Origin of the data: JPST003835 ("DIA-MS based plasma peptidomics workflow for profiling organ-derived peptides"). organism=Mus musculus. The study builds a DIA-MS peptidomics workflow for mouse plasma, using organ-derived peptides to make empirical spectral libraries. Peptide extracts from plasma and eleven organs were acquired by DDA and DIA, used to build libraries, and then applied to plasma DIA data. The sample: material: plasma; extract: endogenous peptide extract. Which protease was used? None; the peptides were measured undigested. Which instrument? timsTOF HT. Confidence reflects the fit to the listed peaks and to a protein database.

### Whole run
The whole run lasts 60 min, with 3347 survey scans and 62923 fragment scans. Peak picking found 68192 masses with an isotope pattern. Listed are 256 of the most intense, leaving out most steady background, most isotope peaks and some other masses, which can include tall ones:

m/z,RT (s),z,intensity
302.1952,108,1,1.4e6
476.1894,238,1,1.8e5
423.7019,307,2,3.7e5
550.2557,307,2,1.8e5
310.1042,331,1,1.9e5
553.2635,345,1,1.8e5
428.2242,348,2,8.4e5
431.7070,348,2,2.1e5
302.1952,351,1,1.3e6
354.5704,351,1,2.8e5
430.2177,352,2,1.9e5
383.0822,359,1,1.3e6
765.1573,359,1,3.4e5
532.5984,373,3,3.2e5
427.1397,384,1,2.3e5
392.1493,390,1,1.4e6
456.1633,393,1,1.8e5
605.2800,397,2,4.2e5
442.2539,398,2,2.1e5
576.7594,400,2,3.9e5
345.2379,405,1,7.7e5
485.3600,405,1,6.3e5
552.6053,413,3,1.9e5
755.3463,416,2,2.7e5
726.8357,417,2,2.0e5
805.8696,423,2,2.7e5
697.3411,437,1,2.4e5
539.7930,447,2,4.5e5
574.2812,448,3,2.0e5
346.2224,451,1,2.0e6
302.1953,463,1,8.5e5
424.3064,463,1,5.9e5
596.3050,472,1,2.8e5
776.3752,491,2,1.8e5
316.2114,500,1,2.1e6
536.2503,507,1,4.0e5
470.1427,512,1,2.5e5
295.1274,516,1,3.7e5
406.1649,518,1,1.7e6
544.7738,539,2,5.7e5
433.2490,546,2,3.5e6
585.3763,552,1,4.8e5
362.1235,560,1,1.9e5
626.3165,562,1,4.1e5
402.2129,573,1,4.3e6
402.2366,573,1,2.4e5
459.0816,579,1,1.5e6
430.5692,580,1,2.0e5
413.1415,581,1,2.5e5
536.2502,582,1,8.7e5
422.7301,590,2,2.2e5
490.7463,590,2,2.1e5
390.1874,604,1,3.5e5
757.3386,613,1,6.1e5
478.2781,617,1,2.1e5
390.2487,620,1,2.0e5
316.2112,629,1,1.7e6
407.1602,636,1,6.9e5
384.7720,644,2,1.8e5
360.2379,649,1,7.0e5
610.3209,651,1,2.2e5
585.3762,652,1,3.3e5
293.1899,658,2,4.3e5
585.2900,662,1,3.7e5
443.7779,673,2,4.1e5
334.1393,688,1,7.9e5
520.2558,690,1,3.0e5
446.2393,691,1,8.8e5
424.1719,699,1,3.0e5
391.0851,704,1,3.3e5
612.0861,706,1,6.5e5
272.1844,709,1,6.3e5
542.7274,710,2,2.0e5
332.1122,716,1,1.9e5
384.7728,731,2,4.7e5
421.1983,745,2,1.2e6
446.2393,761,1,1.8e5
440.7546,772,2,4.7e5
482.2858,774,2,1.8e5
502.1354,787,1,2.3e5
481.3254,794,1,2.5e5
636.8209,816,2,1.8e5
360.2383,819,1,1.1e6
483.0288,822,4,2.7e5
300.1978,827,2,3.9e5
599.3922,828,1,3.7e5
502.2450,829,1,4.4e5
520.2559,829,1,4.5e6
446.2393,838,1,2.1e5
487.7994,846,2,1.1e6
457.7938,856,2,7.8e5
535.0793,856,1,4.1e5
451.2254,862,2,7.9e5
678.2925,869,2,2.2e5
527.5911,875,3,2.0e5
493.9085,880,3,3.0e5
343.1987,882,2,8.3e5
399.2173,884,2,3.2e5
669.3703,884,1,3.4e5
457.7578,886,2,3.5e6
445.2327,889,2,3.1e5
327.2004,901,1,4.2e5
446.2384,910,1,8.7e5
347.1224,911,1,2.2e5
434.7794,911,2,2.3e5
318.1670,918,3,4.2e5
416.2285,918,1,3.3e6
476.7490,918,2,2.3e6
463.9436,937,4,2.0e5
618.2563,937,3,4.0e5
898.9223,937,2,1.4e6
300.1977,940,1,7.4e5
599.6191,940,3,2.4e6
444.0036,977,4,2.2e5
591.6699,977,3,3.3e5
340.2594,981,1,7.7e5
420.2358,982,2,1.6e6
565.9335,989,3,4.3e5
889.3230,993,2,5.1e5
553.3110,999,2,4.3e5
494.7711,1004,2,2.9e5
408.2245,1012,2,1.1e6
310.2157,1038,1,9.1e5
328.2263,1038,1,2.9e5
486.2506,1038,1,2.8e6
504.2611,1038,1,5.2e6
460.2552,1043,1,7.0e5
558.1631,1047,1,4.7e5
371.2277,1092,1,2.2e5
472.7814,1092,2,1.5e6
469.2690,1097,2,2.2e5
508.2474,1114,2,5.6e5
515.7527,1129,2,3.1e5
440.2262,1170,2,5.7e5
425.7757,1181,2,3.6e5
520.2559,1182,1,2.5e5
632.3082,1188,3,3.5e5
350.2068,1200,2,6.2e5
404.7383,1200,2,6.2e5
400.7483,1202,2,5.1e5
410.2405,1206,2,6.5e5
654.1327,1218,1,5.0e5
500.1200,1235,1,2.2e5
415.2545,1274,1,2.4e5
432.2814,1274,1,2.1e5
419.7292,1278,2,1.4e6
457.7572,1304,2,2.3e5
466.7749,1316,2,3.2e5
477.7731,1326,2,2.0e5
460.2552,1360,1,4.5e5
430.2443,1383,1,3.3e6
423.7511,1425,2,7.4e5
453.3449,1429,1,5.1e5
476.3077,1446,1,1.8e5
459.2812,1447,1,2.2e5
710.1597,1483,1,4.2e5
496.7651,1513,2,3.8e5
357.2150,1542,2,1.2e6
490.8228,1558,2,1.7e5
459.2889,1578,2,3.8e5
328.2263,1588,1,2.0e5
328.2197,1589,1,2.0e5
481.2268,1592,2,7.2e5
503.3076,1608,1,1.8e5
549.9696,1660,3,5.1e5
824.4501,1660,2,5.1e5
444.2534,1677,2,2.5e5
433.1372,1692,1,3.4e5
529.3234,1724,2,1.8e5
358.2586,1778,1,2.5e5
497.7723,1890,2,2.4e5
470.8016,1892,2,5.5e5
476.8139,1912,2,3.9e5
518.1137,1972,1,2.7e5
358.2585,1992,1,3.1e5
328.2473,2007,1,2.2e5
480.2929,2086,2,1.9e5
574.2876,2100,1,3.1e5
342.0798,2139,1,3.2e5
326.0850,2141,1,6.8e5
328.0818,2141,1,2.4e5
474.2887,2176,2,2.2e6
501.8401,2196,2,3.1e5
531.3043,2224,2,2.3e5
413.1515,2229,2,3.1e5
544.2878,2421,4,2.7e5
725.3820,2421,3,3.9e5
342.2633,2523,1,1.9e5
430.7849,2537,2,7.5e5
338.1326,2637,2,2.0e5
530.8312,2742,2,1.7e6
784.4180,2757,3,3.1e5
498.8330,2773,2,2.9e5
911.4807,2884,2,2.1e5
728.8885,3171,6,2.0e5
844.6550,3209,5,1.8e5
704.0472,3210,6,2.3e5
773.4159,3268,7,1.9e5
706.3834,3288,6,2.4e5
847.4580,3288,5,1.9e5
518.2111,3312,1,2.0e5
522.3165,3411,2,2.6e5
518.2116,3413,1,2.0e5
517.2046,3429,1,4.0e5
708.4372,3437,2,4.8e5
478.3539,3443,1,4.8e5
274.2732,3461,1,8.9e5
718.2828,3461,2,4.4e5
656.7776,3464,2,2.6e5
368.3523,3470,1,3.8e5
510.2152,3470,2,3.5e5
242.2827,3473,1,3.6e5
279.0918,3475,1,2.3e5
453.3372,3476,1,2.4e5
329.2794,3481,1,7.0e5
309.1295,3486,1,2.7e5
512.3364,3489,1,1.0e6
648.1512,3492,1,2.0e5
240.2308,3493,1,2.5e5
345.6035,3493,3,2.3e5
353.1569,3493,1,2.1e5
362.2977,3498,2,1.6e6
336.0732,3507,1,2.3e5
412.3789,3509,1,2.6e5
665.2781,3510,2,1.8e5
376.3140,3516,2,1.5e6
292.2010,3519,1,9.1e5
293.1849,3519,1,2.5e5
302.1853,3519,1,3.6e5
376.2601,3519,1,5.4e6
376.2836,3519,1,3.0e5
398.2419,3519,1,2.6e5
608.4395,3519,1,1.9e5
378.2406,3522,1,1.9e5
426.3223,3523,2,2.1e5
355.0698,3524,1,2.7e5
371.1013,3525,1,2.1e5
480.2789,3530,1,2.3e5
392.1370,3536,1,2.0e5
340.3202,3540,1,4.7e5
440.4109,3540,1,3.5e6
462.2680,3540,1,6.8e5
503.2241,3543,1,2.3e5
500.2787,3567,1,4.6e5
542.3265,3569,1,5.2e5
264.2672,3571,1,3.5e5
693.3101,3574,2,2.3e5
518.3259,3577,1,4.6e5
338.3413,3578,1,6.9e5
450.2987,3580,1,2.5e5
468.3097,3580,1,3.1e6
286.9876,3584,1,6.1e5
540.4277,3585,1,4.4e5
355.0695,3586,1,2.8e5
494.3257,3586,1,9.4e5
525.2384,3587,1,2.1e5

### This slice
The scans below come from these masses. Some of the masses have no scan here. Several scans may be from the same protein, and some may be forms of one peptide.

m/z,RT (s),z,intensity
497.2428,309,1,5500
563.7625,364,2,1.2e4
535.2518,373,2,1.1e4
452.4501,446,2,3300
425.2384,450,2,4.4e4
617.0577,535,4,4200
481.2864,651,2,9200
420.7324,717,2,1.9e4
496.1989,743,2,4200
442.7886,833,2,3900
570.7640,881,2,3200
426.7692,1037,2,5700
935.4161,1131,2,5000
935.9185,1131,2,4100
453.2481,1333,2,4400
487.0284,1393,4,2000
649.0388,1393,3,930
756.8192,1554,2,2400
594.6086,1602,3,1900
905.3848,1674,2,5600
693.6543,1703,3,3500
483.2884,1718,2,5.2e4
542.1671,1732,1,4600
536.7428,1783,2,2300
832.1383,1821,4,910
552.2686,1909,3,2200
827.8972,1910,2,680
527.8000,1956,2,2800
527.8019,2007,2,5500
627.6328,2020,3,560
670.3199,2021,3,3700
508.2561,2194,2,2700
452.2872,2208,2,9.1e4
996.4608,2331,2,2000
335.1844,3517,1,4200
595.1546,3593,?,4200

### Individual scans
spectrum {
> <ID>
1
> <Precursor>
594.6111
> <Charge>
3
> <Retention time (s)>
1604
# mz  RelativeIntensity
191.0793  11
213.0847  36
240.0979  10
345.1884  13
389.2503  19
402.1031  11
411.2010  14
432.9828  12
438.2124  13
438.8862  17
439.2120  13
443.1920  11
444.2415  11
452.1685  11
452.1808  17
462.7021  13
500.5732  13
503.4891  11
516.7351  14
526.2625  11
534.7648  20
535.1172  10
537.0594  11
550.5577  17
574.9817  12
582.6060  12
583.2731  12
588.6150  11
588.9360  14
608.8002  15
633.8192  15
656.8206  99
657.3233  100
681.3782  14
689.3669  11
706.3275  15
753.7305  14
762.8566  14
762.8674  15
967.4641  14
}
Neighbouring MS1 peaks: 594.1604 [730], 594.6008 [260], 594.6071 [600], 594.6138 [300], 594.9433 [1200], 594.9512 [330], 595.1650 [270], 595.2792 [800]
Leading candidate: QEPDPFTYDYHTLR - 0.90
Explained peaks:
b2-H2O+ 240.0979
y5++ 345.1884
y3+ 389.2503
b4-H2O+ 452.1808
y8++ 534.7648
p-H2O+++ 588.6150
p-NH3+++ 588.9360
y10++ 656.8206
y10++ isotope 657.3233
y5+ 689.3669
y12++ 762.8566
y7+ 967.4641

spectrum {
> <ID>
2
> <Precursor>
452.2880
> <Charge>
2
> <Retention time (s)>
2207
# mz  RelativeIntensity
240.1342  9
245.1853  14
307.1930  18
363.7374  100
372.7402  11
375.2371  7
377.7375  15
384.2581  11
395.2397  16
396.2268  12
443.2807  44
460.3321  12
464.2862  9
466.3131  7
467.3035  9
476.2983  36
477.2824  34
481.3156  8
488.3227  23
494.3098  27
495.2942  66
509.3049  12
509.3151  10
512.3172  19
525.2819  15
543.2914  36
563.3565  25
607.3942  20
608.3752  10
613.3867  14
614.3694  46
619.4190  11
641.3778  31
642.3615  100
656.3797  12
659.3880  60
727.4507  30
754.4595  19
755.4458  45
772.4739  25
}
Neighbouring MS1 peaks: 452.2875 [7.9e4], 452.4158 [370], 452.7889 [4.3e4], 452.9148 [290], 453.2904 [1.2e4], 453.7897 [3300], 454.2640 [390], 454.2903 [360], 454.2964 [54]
Leading candidate: QGVKVFLI - 0.98
Explained peaks:
y2+ 245.1853
int KVF 375.2371
b7-H2O++ 377.7375
int GVKV 384.2581
b4-H2O+ 395.2397
b4-NH3+ 396.2268
p-H2O++ 443.2807
int KVFL 488.3227
b5-H2O+ 494.3098
b5-NH3+ 495.2942
b5+ 512.3172
y5+ 619.4190
b6-H2O+ 641.3778
b6-NH3+ 642.3615
b6+ 659.3880
b7-H2O+ 754.4595
b7-NH3+ 755.4458
b7+ 772.4739

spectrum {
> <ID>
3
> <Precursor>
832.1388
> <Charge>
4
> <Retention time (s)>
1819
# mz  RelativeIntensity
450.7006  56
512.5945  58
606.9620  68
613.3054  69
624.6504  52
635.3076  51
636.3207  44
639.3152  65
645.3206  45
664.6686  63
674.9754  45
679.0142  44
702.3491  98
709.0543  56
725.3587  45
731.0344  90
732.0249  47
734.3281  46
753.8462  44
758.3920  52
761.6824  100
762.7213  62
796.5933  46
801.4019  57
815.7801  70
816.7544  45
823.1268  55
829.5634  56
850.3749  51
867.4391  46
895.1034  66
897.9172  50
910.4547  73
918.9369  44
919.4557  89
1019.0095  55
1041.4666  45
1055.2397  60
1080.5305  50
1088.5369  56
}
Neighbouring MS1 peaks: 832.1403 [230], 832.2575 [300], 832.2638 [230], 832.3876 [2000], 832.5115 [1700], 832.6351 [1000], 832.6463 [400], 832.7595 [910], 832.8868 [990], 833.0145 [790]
Leading candidate: no peptide assigned

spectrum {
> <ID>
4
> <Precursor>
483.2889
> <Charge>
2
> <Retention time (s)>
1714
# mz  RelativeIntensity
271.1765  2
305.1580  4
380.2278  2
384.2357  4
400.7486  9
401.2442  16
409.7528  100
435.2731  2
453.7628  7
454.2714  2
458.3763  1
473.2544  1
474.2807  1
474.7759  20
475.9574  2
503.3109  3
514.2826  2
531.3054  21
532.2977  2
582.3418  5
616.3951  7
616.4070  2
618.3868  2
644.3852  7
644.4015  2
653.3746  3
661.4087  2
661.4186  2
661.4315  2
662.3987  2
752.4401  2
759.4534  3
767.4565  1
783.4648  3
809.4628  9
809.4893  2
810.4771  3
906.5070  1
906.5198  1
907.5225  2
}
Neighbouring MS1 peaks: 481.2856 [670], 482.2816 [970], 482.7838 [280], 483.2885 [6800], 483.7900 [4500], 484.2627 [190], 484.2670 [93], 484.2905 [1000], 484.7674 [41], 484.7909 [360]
Leading candidate: RGVAFIRF - 0.60 or RLNFLRF - 0.35
Explained peaks for the first candidate:
y2-NH3+ 305.1580
b4+ 384.2357
b7++ 400.7486
y3+ 435.2731
p-H2O++ 474.2807
p-NH3++ 474.7759
a5+ 503.3109
b5-NH3+ 514.2826
b5+ 531.3054
y4+ 582.3418
a6+ 616.3951
b6+ 644.3852
y5+ 653.3746
y6+ 752.4401
b7-NH3+ 783.4648
y7+ 809.4628

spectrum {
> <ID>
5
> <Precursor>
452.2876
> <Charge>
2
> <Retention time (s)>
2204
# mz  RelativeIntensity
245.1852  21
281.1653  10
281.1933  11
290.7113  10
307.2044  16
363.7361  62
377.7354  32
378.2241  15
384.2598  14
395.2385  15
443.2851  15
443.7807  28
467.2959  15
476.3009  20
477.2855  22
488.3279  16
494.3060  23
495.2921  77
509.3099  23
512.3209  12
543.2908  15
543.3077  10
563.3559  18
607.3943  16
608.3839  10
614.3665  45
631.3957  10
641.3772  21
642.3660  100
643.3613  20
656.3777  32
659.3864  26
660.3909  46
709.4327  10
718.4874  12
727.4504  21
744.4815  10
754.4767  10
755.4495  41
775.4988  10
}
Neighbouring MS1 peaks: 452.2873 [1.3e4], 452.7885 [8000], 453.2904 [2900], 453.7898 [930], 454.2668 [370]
Same precursor as scan 2 and at about the same time. The peaks in common include scan 2's b5+, b6+ and y2+.
Leading candidate: QGVKVFLI - 0.98
Explained peaks:
y2+ 245.1852
b7-H2O++ 377.7354
b7-NH3++ 378.2241
int GVKV 384.2598
b4-H2O+ 395.2385
p-H2O++ 443.2851
p-NH3++ 443.7807
b5-H2O+ 494.3060
b5-NH3+ 495.2921
b5+ 512.3209
a6+ 631.3957
b6-H2O+ 641.3772
b6-NH3+ 642.3660
b6+ 659.3864
y6+ 718.4874
b7-NH3+ 755.4495
y7+ 775.4988

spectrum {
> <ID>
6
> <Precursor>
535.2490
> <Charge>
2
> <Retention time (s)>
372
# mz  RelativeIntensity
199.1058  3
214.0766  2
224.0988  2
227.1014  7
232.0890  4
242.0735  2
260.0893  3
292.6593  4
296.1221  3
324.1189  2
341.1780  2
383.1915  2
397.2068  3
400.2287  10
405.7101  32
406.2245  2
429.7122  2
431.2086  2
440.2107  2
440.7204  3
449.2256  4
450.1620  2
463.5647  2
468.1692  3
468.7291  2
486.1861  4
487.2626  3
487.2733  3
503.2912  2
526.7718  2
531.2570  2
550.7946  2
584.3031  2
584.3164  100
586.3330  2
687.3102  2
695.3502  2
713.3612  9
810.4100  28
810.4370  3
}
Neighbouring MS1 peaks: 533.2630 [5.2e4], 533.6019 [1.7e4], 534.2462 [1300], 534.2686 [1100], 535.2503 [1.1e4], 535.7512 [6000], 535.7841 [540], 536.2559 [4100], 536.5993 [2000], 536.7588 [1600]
Leading candidate: DGSPEPSPRE-(-0.98) - 0.99
Explained peaks:
int PE 227.1014
a3+ 232.0890
b3-H2O+ 242.0735
b3+ 260.0893
y5++ 292.6593
y3+ 400.2287
y7++ 405.7101
y8++ 449.2256
b5-H2O+ 468.1692
y9-H2O++ 468.7291
b5+ 486.1861
y4+ 487.2626
y5+ 584.3164
y6-H2O+ 695.3502
y6+ 713.3612
y7+ 810.4100

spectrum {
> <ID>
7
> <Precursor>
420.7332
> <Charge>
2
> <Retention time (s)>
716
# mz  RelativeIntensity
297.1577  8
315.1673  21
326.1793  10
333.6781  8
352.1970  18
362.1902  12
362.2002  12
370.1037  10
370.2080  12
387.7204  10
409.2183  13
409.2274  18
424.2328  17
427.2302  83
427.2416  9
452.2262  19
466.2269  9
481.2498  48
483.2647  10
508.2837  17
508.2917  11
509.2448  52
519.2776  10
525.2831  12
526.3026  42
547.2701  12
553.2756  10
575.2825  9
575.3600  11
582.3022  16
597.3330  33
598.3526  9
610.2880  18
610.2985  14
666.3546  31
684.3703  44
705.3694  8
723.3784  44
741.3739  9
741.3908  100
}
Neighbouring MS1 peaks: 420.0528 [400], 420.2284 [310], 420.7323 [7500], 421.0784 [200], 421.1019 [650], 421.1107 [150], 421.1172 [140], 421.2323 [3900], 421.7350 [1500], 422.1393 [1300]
Leading candidate: VGSAVGHTL - 0.99
Explained peaks:
b4-H2O+ 297.1577
b4+ 315.1673
y7-H2O++ 333.6781
y3-H2O+ 352.1970
y8-H2O++ 362.1902
y3+ 370.2080
y4-H2O+ 409.2183
y4+ 427.2302
y5-H2O+ 508.2917
y5+ 526.3026
y6+ 597.3330
y7-H2O+ 666.3546
y7+ 684.3703
y8-H2O+ 723.3784
y8+ 741.3908

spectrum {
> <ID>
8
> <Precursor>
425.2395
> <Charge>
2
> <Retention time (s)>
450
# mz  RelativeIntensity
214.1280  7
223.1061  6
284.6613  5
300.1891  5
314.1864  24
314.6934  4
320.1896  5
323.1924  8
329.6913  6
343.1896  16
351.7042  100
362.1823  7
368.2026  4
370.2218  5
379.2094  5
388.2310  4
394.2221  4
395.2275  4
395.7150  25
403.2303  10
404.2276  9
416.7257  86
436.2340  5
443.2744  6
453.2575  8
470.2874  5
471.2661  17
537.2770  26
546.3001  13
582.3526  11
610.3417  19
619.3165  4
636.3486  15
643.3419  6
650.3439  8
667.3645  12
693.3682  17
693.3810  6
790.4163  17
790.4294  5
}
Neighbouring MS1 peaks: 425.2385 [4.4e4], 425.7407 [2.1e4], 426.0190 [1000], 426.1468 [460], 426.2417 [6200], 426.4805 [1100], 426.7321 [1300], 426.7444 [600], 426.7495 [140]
Leading candidate: RGVGTRGF - 0.99
Explained peaks:
b2+ 214.1280
y2+ 223.1061
b6++ 314.1864
y3-NH3+ 362.1823
b4+ 370.2218
y3+ 379.2094
p-NH3++ 416.7257
a5+ 443.2744
b5-H2O+ 453.2575
b5+ 471.2661
y5+ 537.2770
b6-NH3+ 610.3417
y6-NH3+ 619.3165
y6+ 636.3486
b7-NH3+ 667.3645
y7+ 693.3682

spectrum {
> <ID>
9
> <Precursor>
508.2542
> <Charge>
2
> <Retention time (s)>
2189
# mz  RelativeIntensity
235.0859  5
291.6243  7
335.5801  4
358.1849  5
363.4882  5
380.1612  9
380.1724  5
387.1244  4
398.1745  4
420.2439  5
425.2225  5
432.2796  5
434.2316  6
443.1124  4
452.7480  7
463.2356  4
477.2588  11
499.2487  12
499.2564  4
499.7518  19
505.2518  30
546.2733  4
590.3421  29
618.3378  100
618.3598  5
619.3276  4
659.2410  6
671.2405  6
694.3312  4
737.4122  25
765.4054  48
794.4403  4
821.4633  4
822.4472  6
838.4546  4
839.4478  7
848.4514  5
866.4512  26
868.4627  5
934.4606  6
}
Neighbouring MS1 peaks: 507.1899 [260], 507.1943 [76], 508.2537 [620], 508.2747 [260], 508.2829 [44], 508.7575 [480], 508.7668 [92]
Leading candidate: RGGSFLFTM - 0.95
Explained peaks:
b4+ 358.1849
y3-H2O+ 380.1612
y3+ 398.1745
a5+ 477.2588
p-H2O++ 499.2487
b5+ 505.2518
a6+ 590.3421
b6+ 618.3378
a7+ 737.4122
b7+ 765.4054
a8+ 838.4546
b8+ 866.4512

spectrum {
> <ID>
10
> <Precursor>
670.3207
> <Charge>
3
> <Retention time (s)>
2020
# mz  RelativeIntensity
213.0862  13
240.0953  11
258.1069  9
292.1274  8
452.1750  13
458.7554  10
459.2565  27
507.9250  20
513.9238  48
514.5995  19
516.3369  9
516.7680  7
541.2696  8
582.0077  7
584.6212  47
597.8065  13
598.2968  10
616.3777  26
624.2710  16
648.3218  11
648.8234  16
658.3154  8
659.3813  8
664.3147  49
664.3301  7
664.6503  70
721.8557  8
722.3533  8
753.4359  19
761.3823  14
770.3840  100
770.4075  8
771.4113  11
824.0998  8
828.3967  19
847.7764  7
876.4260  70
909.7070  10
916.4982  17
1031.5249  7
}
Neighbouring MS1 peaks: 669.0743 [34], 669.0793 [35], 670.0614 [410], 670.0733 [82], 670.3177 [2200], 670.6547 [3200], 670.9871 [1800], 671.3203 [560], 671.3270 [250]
Compared with scan 1, this peptide measures about 227.13 Da heavier. Moved by the same mass, divided by the ion's charge: that scan's y3+ to 616.3777 (y6+ here), y5+ to 916.4982 (y8+ here), y5++ to 458.7554 (y8++ here), y8++ to 648.3218 (y11++ here), y10++ to 770.3840 (y13++ here).
Leading candidate: QEPDPFTYDYHTLRIGG - 0.99
Explained peaks:
int PD 213.0862
b2-H2O+ 240.0953
b2+ 258.1069
b4-H2O+ 452.1750
y8++ 458.7554
y15+++ 584.6212
y6+ 616.3777
y11++ 648.3218
y11++ isotope 648.8234
p-H2O+++ 664.3147
p-H2O+++ isotope 664.6503
y12++ 721.8557
y12++ isotope 722.3533
y7+ 753.4359
y13-H2O++ 761.3823
y13++ 770.3840
y15++ 876.4260
y8+ 916.4982
y9+ 1031.5249

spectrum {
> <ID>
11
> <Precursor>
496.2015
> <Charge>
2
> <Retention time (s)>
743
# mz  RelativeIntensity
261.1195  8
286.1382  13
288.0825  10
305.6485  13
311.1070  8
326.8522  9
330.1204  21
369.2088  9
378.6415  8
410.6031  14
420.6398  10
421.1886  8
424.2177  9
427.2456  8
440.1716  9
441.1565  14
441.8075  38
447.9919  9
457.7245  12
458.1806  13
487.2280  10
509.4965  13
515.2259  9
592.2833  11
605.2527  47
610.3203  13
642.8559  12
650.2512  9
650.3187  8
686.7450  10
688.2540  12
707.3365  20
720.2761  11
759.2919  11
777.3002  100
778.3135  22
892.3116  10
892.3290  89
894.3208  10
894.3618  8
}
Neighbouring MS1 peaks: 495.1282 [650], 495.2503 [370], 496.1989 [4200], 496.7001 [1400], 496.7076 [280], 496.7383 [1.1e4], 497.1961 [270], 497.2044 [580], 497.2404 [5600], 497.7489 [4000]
Leading candidate: VDGDFQCHA - 0.99
Explained peaks:
int DGD 288.0825
y3+ 330.1204
y4-H2O+ 440.1716
y4-NH3+ 441.1565
y4+ 458.1806
y5+ 605.2527
y6+ 720.2761
y7-H2O+ 759.2919
y7+ 777.3002
y8+ 892.3290

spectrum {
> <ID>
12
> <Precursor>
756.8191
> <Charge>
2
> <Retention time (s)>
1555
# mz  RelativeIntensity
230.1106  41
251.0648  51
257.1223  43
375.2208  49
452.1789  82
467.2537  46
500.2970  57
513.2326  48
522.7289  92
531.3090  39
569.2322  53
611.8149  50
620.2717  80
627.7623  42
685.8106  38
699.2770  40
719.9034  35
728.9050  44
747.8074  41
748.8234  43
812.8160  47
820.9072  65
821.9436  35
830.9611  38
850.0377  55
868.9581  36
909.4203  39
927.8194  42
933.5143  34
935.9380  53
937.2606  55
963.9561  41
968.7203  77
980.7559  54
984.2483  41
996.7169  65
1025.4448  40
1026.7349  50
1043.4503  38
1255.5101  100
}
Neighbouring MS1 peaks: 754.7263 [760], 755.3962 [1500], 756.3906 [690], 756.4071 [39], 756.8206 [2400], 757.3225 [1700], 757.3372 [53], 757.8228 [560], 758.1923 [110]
Leading candidate: QEPDPFTYDYHT - 0.50
Explained peaks:
a2+ 230.1106
y2+ 257.1223
b4-H2O+ 452.1789
p-H2O++ 747.8074
y8-H2O+ 1025.4448
y8+ 1043.4503
y10+ 1255.5101

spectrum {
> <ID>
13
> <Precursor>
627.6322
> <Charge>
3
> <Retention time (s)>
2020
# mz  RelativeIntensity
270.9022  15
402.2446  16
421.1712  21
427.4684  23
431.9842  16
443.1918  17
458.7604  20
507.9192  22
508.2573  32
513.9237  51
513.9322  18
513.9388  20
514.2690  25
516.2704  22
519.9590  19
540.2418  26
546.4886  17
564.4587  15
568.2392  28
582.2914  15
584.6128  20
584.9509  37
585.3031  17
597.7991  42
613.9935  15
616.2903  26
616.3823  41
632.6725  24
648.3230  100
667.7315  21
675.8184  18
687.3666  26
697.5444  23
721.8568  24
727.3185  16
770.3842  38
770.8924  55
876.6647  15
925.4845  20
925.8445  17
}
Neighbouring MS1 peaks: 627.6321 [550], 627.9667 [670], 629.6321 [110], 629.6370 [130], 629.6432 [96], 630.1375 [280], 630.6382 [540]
Against scan 10, this peptide measures about 128.07 Da lighter. Recurring here: that scan's y6+, y8++, y11++, y12++ and y13++.
Leading candidate: EPDPFTYDYHTLRIGG - 0.99
Explained peaks:
y4+ 402.2446
b4-H2O+ 421.1712
y8++ 458.7604
y13+++ 513.9237
y9++ 516.2704
b5-H2O+ 568.2392
y10++ 597.7991
y6+ 616.3823
y11++ 648.3230
y12++ 721.8568
y13++ 770.3842
y13++ isotope 770.8924

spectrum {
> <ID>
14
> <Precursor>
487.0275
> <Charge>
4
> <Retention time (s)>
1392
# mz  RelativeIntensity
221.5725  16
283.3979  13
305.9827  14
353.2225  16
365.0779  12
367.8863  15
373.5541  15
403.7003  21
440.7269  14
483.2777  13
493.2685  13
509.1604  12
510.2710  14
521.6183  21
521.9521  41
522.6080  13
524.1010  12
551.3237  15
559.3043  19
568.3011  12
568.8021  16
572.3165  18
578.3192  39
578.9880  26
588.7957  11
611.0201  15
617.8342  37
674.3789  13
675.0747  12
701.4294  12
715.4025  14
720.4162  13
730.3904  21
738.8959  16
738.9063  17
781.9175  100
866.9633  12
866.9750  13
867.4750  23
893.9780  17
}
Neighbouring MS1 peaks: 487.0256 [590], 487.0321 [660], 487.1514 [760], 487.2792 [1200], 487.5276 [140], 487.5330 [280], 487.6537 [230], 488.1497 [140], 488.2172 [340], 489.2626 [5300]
Leading candidate: VIGISQLVRMNSKEKKD - 0.90
Explained peaks:
y13+++ 521.6183
y14+++ 559.3043
y9++ 568.3011
y9++ isotope 568.8021
y15+++ 578.3192
y10++ 617.8342
y11++ 674.3789
y13++ 781.9175
y15++ 866.9750
y15++ isotope 867.4750

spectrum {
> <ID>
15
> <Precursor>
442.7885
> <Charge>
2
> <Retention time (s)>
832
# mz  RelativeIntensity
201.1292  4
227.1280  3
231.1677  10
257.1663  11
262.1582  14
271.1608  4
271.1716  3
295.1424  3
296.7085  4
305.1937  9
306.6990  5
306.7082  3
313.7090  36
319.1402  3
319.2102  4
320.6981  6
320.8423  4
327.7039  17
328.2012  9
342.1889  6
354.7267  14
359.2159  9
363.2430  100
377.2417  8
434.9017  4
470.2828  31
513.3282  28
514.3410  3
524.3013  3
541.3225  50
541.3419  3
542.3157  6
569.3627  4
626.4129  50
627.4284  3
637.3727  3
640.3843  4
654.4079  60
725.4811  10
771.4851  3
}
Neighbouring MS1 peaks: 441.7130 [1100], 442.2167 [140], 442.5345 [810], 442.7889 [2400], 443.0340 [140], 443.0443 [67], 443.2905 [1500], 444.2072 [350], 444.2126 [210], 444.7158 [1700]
Leading candidate: RGQKALVL - 0.98
Explained peaks:
b4-NH3++ 227.1280
y2+ 231.1677
b5-H2O++ 262.1582
b5++ 271.1608
b6++ 327.7039
b3+ 342.1889
b7++ 377.2417
b4+ 470.2828
a5+ 513.3282
b5-NH3+ 524.3013
b5+ 541.3225
a6+ 626.4129
b6-NH3+ 637.3727
b6+ 654.4079

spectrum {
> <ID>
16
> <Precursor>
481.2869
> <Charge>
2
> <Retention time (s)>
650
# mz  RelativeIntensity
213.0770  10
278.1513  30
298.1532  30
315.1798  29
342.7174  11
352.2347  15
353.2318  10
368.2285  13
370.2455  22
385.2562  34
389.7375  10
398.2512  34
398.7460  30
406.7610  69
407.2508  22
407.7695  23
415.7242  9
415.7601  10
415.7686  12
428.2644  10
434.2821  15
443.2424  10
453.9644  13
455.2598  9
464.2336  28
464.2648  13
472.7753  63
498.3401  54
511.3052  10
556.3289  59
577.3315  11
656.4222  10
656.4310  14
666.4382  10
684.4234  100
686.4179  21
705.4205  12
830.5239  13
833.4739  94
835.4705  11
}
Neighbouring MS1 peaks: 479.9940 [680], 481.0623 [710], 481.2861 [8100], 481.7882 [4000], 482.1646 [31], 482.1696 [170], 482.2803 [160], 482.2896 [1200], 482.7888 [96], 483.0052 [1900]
Leading candidate: KGAKIWKM - 0.99
Explained peaks:
y2+ 278.1513
int WK 315.1798
b6++ 342.7174
b4-NH3+ 368.2285
int GAKI 370.2455
b4+ 385.2562
b7-NH3++ 398.2512
b7++ 406.7610
int KIW 428.2644
y3+ 464.2336
p-NH3++ 472.7753
b5+ 498.3401
a6+ 656.4222
b6+ 684.4234
y5+ 705.4205
y7+ 833.4739

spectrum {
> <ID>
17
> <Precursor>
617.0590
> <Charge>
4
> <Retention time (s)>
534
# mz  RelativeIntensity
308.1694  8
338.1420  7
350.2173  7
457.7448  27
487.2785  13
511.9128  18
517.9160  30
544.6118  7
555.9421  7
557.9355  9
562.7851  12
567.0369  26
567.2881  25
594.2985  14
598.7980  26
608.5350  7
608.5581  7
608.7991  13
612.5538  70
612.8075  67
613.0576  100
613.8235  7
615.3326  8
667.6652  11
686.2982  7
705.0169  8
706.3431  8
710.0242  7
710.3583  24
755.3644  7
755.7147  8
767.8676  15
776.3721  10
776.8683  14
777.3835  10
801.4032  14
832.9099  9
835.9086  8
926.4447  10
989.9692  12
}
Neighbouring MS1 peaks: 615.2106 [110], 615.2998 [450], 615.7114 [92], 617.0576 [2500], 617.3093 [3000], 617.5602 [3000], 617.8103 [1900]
Leading candidate: SRRSLDNEMYLEGLGRLHMTS - 0.60
Explained peaks:
y3+ 338.1420
y8++ 457.7448
b4+ 487.2785
b13+++ 517.9160
y11-NH3++ 598.7980
p-H2O++++ 612.5538
p-NH3++++ 612.8075
p-NH3++++ isotope 613.0576
b18+++ 710.0242
b13++ 776.3721
b13++ isotope 776.8683
y7+ 801.4032
b14++ 832.9099
y17++ 989.9692

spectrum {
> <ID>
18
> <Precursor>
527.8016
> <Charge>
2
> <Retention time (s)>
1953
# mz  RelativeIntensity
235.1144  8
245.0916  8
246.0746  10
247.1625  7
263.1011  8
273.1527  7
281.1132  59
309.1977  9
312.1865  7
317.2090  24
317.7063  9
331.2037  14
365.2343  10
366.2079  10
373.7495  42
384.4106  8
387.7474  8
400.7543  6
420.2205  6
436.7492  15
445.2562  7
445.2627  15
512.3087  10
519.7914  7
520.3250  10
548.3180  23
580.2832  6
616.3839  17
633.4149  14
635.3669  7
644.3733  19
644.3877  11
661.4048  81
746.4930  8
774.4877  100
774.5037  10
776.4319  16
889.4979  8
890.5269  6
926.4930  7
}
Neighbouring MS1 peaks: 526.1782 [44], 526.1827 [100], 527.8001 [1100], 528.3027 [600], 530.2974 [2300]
Leading candidate: KGKSFLLDF - 0.40 or KGKSFILDF - 0.40 or AGKYKLLFD - 0.15
Explained peaks for the first candidate:
y2-H2O+ 263.1011
y2+ 281.1132
b6++ 331.2037
b7++ 387.7474
b8-NH3++ 436.7492
b8++ 445.2627
a5+ 520.3250
b5+ 548.3180
b6-NH3+ 644.3733
b6+ 661.4048
a7+ 746.4930
b7+ 774.4877
y8+ 926.4930

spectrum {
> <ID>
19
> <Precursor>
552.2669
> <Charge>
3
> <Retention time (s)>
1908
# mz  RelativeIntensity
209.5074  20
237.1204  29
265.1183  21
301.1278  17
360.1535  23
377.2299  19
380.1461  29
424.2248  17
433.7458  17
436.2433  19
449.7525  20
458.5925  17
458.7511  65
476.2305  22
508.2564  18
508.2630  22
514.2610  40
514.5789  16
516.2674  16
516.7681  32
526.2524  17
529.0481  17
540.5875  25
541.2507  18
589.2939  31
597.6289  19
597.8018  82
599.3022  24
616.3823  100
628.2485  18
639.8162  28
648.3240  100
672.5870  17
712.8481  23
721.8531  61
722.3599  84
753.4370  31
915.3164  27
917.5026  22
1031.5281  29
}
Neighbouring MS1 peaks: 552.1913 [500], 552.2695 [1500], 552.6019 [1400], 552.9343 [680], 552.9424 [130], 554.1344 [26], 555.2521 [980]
Against scan 13, the neutral mass is about 226.10 Da lighter. Recurring here: scan 13's y6+, y8++, y9++, y10++, y11++ and y12++.
Leading candidate: DPFTYDYHTLRIGG - 0.99
Explained peaks:
int TY 265.1183
int YH 301.1278
b3+ 360.1535
int TYD 380.1461
y8-H2O++ 449.7525
y8++ 458.7511
y9++ 516.2674
y10-NH3++ 589.2939
y10++ 597.8018
y6+ 616.3823
y11-NH3++ 639.8162
y11++ 648.3240
y12-H2O++ 712.8481
y12++ 721.8531
y12++ isotope 722.3599
y7+ 753.4370
y9+ 1031.5281

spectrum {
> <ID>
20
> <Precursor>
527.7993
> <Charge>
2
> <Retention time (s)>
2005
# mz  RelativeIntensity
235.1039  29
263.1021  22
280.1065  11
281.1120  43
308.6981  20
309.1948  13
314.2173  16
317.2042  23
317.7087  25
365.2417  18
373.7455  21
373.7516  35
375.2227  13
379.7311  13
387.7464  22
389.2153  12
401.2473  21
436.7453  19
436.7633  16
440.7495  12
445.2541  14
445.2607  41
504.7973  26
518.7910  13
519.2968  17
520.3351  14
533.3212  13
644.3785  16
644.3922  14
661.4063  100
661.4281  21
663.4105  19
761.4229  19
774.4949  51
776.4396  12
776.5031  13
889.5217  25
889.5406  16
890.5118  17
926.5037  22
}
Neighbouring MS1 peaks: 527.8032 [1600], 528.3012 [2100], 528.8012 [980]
Leading candidate: KGKSFLLDF - 0.50 or KGKSFILDF - 0.50
Explained peaks for the first candidate:
y2-H2O+ 263.1021
y2+ 281.1120
b3+ 314.2173
b7++ 387.7464
b4+ 401.2473
b8-NH3++ 436.7453
b8++ 445.2607
p-H2O++ 518.7910
p-NH3++ 519.2968
b6-NH3+ 644.3785
b6+ 661.4063
b7+ 774.4949
b8+ 889.5217
y8+ 926.5037

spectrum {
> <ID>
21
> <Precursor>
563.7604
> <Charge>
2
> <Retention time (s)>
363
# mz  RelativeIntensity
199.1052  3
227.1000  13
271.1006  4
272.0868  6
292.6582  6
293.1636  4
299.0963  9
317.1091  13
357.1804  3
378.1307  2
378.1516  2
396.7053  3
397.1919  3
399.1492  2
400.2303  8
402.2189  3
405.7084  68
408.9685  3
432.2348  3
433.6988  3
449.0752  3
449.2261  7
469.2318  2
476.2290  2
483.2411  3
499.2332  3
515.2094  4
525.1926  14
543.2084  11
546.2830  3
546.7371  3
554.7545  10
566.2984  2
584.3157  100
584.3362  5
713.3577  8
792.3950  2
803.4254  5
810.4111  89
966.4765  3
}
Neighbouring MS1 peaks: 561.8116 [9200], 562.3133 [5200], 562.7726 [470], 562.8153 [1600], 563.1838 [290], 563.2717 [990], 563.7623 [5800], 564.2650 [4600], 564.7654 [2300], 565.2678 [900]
Compared with scan 6, this peptide measures about 57.02 Da heavier. Recurring here: scan 6's y3+, y5+, y5++, y6+, y7+, y7++ and y8++. Shifted by that mass: that scan's b3+ to 317.1091 (b4+ here), b5+ to 543.2084 (b6+ here).
Leading candidate: GDGSPEPSPRE-(-0.98) - 0.99
Explained peaks:
y5++ 292.6582
b4-H2O+ 299.0963
b4+ 317.1091
y6++ 357.1804
y7-H2O++ 396.7053
y7-NH3++ 397.1919
y3+ 400.2303
y7++ 405.7084
y8++ 449.2261
a6+ 515.2094
b6-H2O+ 525.1926
b6+ 543.2084
p-H2O++ 554.7545
y5+ 584.3157
y6+ 713.3577
y7-H2O+ 792.3950
y7+ 810.4111

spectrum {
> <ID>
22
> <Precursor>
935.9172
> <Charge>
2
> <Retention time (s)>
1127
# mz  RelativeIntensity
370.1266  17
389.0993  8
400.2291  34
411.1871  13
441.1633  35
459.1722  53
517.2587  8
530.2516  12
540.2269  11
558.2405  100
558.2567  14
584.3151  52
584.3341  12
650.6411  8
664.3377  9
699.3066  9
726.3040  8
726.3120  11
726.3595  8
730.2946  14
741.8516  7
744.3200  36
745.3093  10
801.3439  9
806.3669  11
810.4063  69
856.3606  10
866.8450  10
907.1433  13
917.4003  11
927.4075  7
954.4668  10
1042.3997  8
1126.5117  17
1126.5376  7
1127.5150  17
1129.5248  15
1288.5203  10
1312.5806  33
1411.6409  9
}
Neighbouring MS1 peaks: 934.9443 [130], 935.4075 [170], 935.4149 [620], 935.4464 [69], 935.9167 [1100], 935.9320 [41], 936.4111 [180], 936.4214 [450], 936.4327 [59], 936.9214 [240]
Leading candidate: EEEAVWGDGSPEPSPRE - 0.90
Explained peaks:
b3-H2O+ 370.1266
int SPEP 411.1871
b4-H2O+ 441.1633
b4+ 459.1722
b5-H2O+ 540.2269
b5+ 558.2405
int PEPSPR 664.3377
b6-H2O+ 726.3120
b6+ 744.3200
b7+ 801.3439

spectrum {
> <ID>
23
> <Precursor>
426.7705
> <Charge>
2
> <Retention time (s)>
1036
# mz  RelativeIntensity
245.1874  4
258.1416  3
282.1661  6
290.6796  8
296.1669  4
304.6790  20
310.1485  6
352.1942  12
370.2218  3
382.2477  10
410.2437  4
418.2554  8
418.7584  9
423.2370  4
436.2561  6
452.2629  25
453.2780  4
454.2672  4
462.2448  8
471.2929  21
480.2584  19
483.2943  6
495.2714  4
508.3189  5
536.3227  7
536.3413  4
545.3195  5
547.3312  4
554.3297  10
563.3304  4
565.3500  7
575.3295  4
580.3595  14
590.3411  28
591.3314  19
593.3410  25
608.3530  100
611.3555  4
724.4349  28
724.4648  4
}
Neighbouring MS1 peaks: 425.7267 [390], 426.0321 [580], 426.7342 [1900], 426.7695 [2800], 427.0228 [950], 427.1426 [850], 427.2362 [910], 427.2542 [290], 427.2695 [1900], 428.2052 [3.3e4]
Leading candidate: KGLATHIL - 0.85 or KAGLTHLI - 0.15
Explained peaks for the first candidate:
y2+ 245.1874
b6-NH3++ 296.1669
b6++ 304.6790
y3+ 382.2477
p-NH3++ 418.2554
int LATH 423.2370
b5-H2O+ 453.2780
b5-NH3+ 454.2672
b5+ 471.2929
y4+ 483.2943
y5-H2O+ 536.3227
y5+ 554.3297
a6+ 580.3595
b6-H2O+ 590.3411
b6-NH3+ 591.3314
b6+ 608.3530
y7+ 724.4349

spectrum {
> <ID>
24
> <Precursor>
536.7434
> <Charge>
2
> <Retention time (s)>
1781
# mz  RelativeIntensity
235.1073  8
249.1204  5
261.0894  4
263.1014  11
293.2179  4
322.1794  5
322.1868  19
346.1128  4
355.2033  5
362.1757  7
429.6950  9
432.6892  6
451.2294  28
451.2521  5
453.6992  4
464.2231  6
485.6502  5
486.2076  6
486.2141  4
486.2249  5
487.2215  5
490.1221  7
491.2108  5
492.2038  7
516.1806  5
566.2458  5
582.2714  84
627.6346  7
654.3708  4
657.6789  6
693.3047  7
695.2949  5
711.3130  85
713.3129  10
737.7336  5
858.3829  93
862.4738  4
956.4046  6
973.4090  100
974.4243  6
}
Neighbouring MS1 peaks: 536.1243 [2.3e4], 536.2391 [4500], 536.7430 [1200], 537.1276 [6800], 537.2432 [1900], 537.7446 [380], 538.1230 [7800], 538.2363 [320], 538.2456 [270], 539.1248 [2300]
Leading candidate: VDFEMERF - 0.99
Explained peaks:
int DF-CO 235.1073
int EM 261.0894
int DF 263.1014
y2+ 322.1868
y6++ 429.6950
y3+ 451.2294
b4+ 491.2108
y4+ 582.2714
y5-H2O+ 693.3047
y5+ 711.3130
y6+ 858.3829
y7+ 973.4090

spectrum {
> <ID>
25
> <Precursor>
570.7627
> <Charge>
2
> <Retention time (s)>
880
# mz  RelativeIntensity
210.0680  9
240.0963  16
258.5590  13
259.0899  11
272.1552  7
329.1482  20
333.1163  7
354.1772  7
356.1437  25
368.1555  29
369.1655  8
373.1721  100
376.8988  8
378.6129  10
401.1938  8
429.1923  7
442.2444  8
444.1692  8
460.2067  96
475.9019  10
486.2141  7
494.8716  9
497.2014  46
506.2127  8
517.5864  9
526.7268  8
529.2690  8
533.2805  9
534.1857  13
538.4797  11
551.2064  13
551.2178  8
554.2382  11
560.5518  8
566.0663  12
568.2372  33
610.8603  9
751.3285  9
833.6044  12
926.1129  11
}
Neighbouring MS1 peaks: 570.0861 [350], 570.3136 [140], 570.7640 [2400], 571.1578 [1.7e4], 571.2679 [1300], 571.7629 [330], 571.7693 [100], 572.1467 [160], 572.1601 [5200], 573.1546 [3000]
Leading candidate: (-17.03)-QQQEAISPQE - 0.98
Explained peaks:
b2+ 240.0963
y2-NH3+ 259.0899
int QEA 329.1482
y3-NH3+ 356.1437
b3+ 368.1555
y3+ 373.1721
y4+ 460.2067
b4+ 497.2014
b5-NH3+ 551.2064
b5+ 568.2372
b7-NH3+ 751.3285

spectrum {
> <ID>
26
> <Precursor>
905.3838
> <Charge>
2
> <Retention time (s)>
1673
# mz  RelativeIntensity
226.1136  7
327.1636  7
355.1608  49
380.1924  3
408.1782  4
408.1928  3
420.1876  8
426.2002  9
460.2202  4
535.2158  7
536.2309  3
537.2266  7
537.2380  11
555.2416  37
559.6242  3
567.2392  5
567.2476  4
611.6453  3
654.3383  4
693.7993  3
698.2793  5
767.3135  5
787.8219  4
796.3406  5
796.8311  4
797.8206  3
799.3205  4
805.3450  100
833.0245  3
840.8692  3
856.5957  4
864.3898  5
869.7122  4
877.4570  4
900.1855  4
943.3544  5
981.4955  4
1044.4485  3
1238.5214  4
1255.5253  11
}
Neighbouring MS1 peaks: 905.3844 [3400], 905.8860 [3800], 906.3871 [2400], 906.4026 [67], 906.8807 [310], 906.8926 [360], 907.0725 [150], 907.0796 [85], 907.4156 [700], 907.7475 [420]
Leading candidate: EAPQEPDPFTYDYHT - 0.99
Explained peaks:
int PQE 355.1608
b4-H2O+ 408.1928
y3+ 420.1876
b4+ 426.2002
y4+ 535.2158
b5-H2O+ 537.2266
b5+ 555.2416
int PQEPD 567.2392
y5+ 698.2793
b7+ 767.3135
y13-H2O++ 796.3406
y13-NH3++ 796.8311
y6+ 799.3205
y13++ 805.3450
y14++ 840.8692
y10+ 1255.5253

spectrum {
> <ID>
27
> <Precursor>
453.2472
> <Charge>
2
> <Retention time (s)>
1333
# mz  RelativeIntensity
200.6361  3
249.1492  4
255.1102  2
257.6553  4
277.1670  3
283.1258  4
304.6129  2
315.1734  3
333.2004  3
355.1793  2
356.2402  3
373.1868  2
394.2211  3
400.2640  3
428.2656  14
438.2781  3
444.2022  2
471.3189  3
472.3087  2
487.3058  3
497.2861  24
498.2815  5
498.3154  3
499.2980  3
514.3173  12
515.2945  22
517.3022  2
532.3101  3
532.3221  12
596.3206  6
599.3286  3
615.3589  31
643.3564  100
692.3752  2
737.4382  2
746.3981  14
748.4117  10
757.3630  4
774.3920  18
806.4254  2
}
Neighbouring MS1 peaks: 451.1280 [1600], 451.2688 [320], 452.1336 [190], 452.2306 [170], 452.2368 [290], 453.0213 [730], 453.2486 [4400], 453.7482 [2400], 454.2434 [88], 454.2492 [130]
Leading candidate: RGTLSQML - 0.95
Explained peaks:
b5-H2O++ 249.1492
b3+ 315.1734
b4+ 428.2656
b5-H2O+ 497.2861
b5+ 515.2945
a6+ 615.3589
b6+ 643.3564
y6+ 692.3752
a7+ 746.3981
b7-NH3+ 757.3630
b7+ 774.3920

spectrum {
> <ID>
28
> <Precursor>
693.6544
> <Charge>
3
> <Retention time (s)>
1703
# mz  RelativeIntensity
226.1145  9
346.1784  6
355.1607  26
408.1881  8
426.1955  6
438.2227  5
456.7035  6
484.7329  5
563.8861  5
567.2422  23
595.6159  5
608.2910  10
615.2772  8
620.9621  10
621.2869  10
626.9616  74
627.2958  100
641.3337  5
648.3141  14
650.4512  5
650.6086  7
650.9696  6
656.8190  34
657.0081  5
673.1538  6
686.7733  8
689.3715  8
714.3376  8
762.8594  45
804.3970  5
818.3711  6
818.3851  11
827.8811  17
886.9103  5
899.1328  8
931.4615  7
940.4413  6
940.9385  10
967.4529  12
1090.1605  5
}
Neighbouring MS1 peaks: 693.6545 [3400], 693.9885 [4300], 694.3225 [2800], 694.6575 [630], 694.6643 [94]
Against scan 26, the neutral mass is about 269.19 Da heavier. Recurring here: scan 26's b4+. Moved by the same mass: that scan's y3+ to 689.3715 (y5+ here), y4+ to 804.3970 (y6+ here), y5+ to 967.4529 (y7+ here).
Leading candidate: EAPQEPDPFTYDYHTLR - 0.99
Explained peaks:
int PQE 355.1607
b4-H2O+ 408.1881
b4+ 426.1955
int PQEPD 567.2422
y9++ 608.2910
y15+++ 626.9616
y15+++ isotope 627.2958
y10-NH3++ 648.3141
y10++ 656.8190
y5+ 689.3715
y11++ 714.3376
y12++ 762.8594
y6+ 804.3970
y13-H2O++ 818.3711
y7+ 967.4529

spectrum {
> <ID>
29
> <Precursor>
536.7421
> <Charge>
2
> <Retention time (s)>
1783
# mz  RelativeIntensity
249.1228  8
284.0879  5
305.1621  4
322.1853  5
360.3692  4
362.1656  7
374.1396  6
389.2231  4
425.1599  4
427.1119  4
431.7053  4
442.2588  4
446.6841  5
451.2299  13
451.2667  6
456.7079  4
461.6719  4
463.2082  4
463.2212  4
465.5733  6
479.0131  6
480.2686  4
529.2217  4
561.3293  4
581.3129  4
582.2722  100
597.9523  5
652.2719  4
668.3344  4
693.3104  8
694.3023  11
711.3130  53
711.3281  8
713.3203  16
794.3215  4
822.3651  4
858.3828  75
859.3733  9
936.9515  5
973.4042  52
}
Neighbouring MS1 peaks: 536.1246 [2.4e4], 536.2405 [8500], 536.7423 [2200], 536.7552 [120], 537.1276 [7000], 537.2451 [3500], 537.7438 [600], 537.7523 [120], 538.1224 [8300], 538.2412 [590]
Same precursor as scan 24 and at about the same time. Recurring here: that scan's y2+, y3+, y4+, y5+, y6+ and y7+.
Leading candidate: VDFEMERF - 0.99
Explained peaks:
y2-NH3+ 305.1621
y2+ 322.1853
b3+ 362.1656
y3+ 451.2299
y4+ 582.2722
y5-H2O+ 693.3104
y5+ 711.3130
y6+ 858.3828
y7+ 973.4042

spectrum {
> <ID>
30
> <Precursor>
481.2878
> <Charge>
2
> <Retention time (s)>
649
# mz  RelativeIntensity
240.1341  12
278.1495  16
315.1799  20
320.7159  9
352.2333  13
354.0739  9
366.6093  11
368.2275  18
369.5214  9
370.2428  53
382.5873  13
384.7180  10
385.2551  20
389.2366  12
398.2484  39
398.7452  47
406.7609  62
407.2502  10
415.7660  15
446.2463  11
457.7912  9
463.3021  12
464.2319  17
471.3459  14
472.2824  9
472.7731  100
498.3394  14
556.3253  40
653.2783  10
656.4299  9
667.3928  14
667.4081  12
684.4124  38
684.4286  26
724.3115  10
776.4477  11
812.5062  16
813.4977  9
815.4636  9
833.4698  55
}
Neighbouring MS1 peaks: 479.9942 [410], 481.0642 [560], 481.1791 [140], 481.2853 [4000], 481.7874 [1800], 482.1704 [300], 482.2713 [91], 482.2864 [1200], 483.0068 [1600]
Same precursor as scan 16 and at about the same time. Recurring here: scan 16's b4+, b5+, b6+, b7++, y2+, y3+ and y7+.
Leading candidate: KGAKIWKM - 0.99
Explained peaks:
b3-NH3+ 240.1341
y2+ 278.1495
int WK 315.1799
b4-NH3+ 368.2275
int GAKI 370.2428
b4+ 385.2551
b7-NH3++ 398.2484
b7++ 406.7609
y3+ 464.2319
p-H2O++ 472.2824
p-NH3++ 472.7731
b5+ 498.3394
b6-NH3+ 667.3928
b6+ 684.4124
y6+ 776.4477
b7+ 812.5062
y7+ 833.4698

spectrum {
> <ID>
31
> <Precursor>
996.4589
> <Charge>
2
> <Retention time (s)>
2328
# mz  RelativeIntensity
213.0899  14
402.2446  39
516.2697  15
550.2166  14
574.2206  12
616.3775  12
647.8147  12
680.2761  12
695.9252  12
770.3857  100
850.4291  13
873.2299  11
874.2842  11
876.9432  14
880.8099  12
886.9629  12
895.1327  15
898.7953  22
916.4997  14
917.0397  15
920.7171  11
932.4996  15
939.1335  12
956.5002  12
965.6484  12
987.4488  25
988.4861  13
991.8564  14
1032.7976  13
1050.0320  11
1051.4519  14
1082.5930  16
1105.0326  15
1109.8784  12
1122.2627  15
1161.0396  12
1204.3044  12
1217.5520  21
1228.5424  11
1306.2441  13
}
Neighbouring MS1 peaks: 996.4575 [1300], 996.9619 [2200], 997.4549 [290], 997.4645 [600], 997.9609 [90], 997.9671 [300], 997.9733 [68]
Compared with scan 10, the neutral mass is about 17.04 Da lighter. Recurring here: scan 10's y6+, y8+ and y13++.
Leading candidate: (-17.03)-QEPDPFTYDYHTLRIGG - 0.90
Explained peaks:
a2+ 213.0899
y4+ 402.2446
y9++ 516.2697
b5+ 550.2166
y6+ 616.3775
y13++ 770.3857
y8+ 916.4997
p-H2O++ 987.4488

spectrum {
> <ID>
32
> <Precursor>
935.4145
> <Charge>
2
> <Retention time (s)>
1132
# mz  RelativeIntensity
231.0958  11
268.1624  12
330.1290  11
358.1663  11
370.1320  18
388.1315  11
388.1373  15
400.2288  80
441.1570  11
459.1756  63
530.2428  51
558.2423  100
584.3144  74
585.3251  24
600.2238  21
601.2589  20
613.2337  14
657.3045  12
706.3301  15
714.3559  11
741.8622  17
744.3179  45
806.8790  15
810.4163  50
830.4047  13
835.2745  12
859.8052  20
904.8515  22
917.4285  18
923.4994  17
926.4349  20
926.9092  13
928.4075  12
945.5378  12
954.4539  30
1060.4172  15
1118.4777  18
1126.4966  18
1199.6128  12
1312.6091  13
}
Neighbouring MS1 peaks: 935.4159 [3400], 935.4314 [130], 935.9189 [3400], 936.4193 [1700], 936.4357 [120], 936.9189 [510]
Against scan 22, this peptide measures about 1.01 Da lighter. Shared peaks include scan 22's b4+, b5+ and b6+.
Leading candidate: EEEAVWGDGSPEPSPRE-(-0.98) - 0.99
Explained peaks:
a2+ 231.0958
int EEA 330.1290
b3+ 388.1373
y3+ 400.2288
b4-H2O+ 441.1570
b4+ 459.1756
a5+ 530.2428
b5+ 558.2423
y5+ 584.3144
y13++ 706.3301
y14++ 741.8622
b6+ 744.3179
y7+ 810.4163
p-NH3++ 926.9092
y9+ 954.4539
b10+ 1060.4172
y11+ 1126.4966
y12+ 1312.6091

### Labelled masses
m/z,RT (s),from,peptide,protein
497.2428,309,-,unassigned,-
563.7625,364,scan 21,GDGSPEPSPRE-(-0.98),Pomc
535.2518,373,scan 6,DGSPEPSPRE-(-0.98),Pomc
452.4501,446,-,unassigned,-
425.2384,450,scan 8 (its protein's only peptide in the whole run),RGVGTRGF,Trmt112 (rests on one peptide)
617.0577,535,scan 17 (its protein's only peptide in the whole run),SRRSLDNEMYLEGLGRLHMTS (uncertain),"Ofd1, if the peptide is right (rests on one peptide)"
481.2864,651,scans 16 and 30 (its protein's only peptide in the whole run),KGAKIWKM,Nsmf (rests on one peptide)
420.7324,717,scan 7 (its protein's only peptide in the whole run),VGSAVGHTL,Chchd2 (rests on one peptide)
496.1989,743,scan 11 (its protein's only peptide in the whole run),VDGDFQCHA,Igfbp5 (rests on one peptide)
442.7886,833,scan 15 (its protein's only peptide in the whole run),RGQKALVL,Prmt7 (rests on one peptide)
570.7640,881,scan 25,(-17.03)-QQQEAISPQE,Col6a2
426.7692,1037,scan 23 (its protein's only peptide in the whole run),KGLATHIL,Ripor2 (rests on one peptide)
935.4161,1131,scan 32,EEEAVWGDGSPEPSPRE-(-0.98),Pomc
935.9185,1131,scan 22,EEEAVWGDGSPEPSPRE,Pomc
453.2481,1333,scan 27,RGTLSQML,Herc2
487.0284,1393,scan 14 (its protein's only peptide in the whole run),VIGISQLVRMNSKEKKD,Pik3ip1 (rests on one peptide)
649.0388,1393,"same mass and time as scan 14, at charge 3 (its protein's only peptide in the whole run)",VIGISQLVRMNSKEKKD,Pik3ip1 (rests on one peptide)
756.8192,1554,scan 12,QEPDPFTYDYHT (uncertain),"Fxyd1, if the peptide is right"
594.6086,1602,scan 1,QEPDPFTYDYHTLR,Fxyd1
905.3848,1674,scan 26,EAPQEPDPFTYDYHT,Fxyd1
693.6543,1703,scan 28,EAPQEPDPFTYDYHTLR,Fxyd1
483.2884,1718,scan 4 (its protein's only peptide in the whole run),RGVAFIRF (uncertain),"Elavl1, if the peptide is right (rests on one peptide)"
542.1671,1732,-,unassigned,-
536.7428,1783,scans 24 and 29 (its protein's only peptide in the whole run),VDFEMERF,Rab34 (rests on one peptide)
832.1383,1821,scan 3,unassigned,-
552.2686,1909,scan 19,DPFTYDYHTLRIGG,Fxyd1
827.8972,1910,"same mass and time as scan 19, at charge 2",DPFTYDYHTLRIGG,Fxyd1
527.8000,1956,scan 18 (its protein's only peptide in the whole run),KGKSFLLDF (I or L uncertain),Atl2 (or a close relative) (rests on one peptide)
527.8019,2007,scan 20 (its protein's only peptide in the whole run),KGKSFLLDF (I or L uncertain),Atl2 (or a close relative) (rests on one peptide)
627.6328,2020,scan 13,EPDPFTYDYHTLRIGG,Fxyd1
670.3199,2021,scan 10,QEPDPFTYDYHTLRIGG,Fxyd1
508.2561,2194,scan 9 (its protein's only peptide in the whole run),RGGSFLFTM,Tap2 (rests on one peptide)
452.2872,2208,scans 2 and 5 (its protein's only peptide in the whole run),QGVKVFLI,Ranbp3 (rests on one peptide)
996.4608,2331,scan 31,(-17.03)-QEPDPFTYDYHTLRIGG,Fxyd1
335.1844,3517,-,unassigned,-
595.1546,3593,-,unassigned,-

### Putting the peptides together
- Scans 1, 10, 13, 19, 26, 28 and 31: 6 peptides of Phospholemman (Fxyd1, Q9Z239). These scans cover residues 21-40 of its 92 residues. Scan 12 may belong here too.
- Scans 6, 21, 22 and 32: 3 peptides of Pro-opiomelanocortin (Pomc, P01193). These scans cover residues 104-120 of its 235 residues.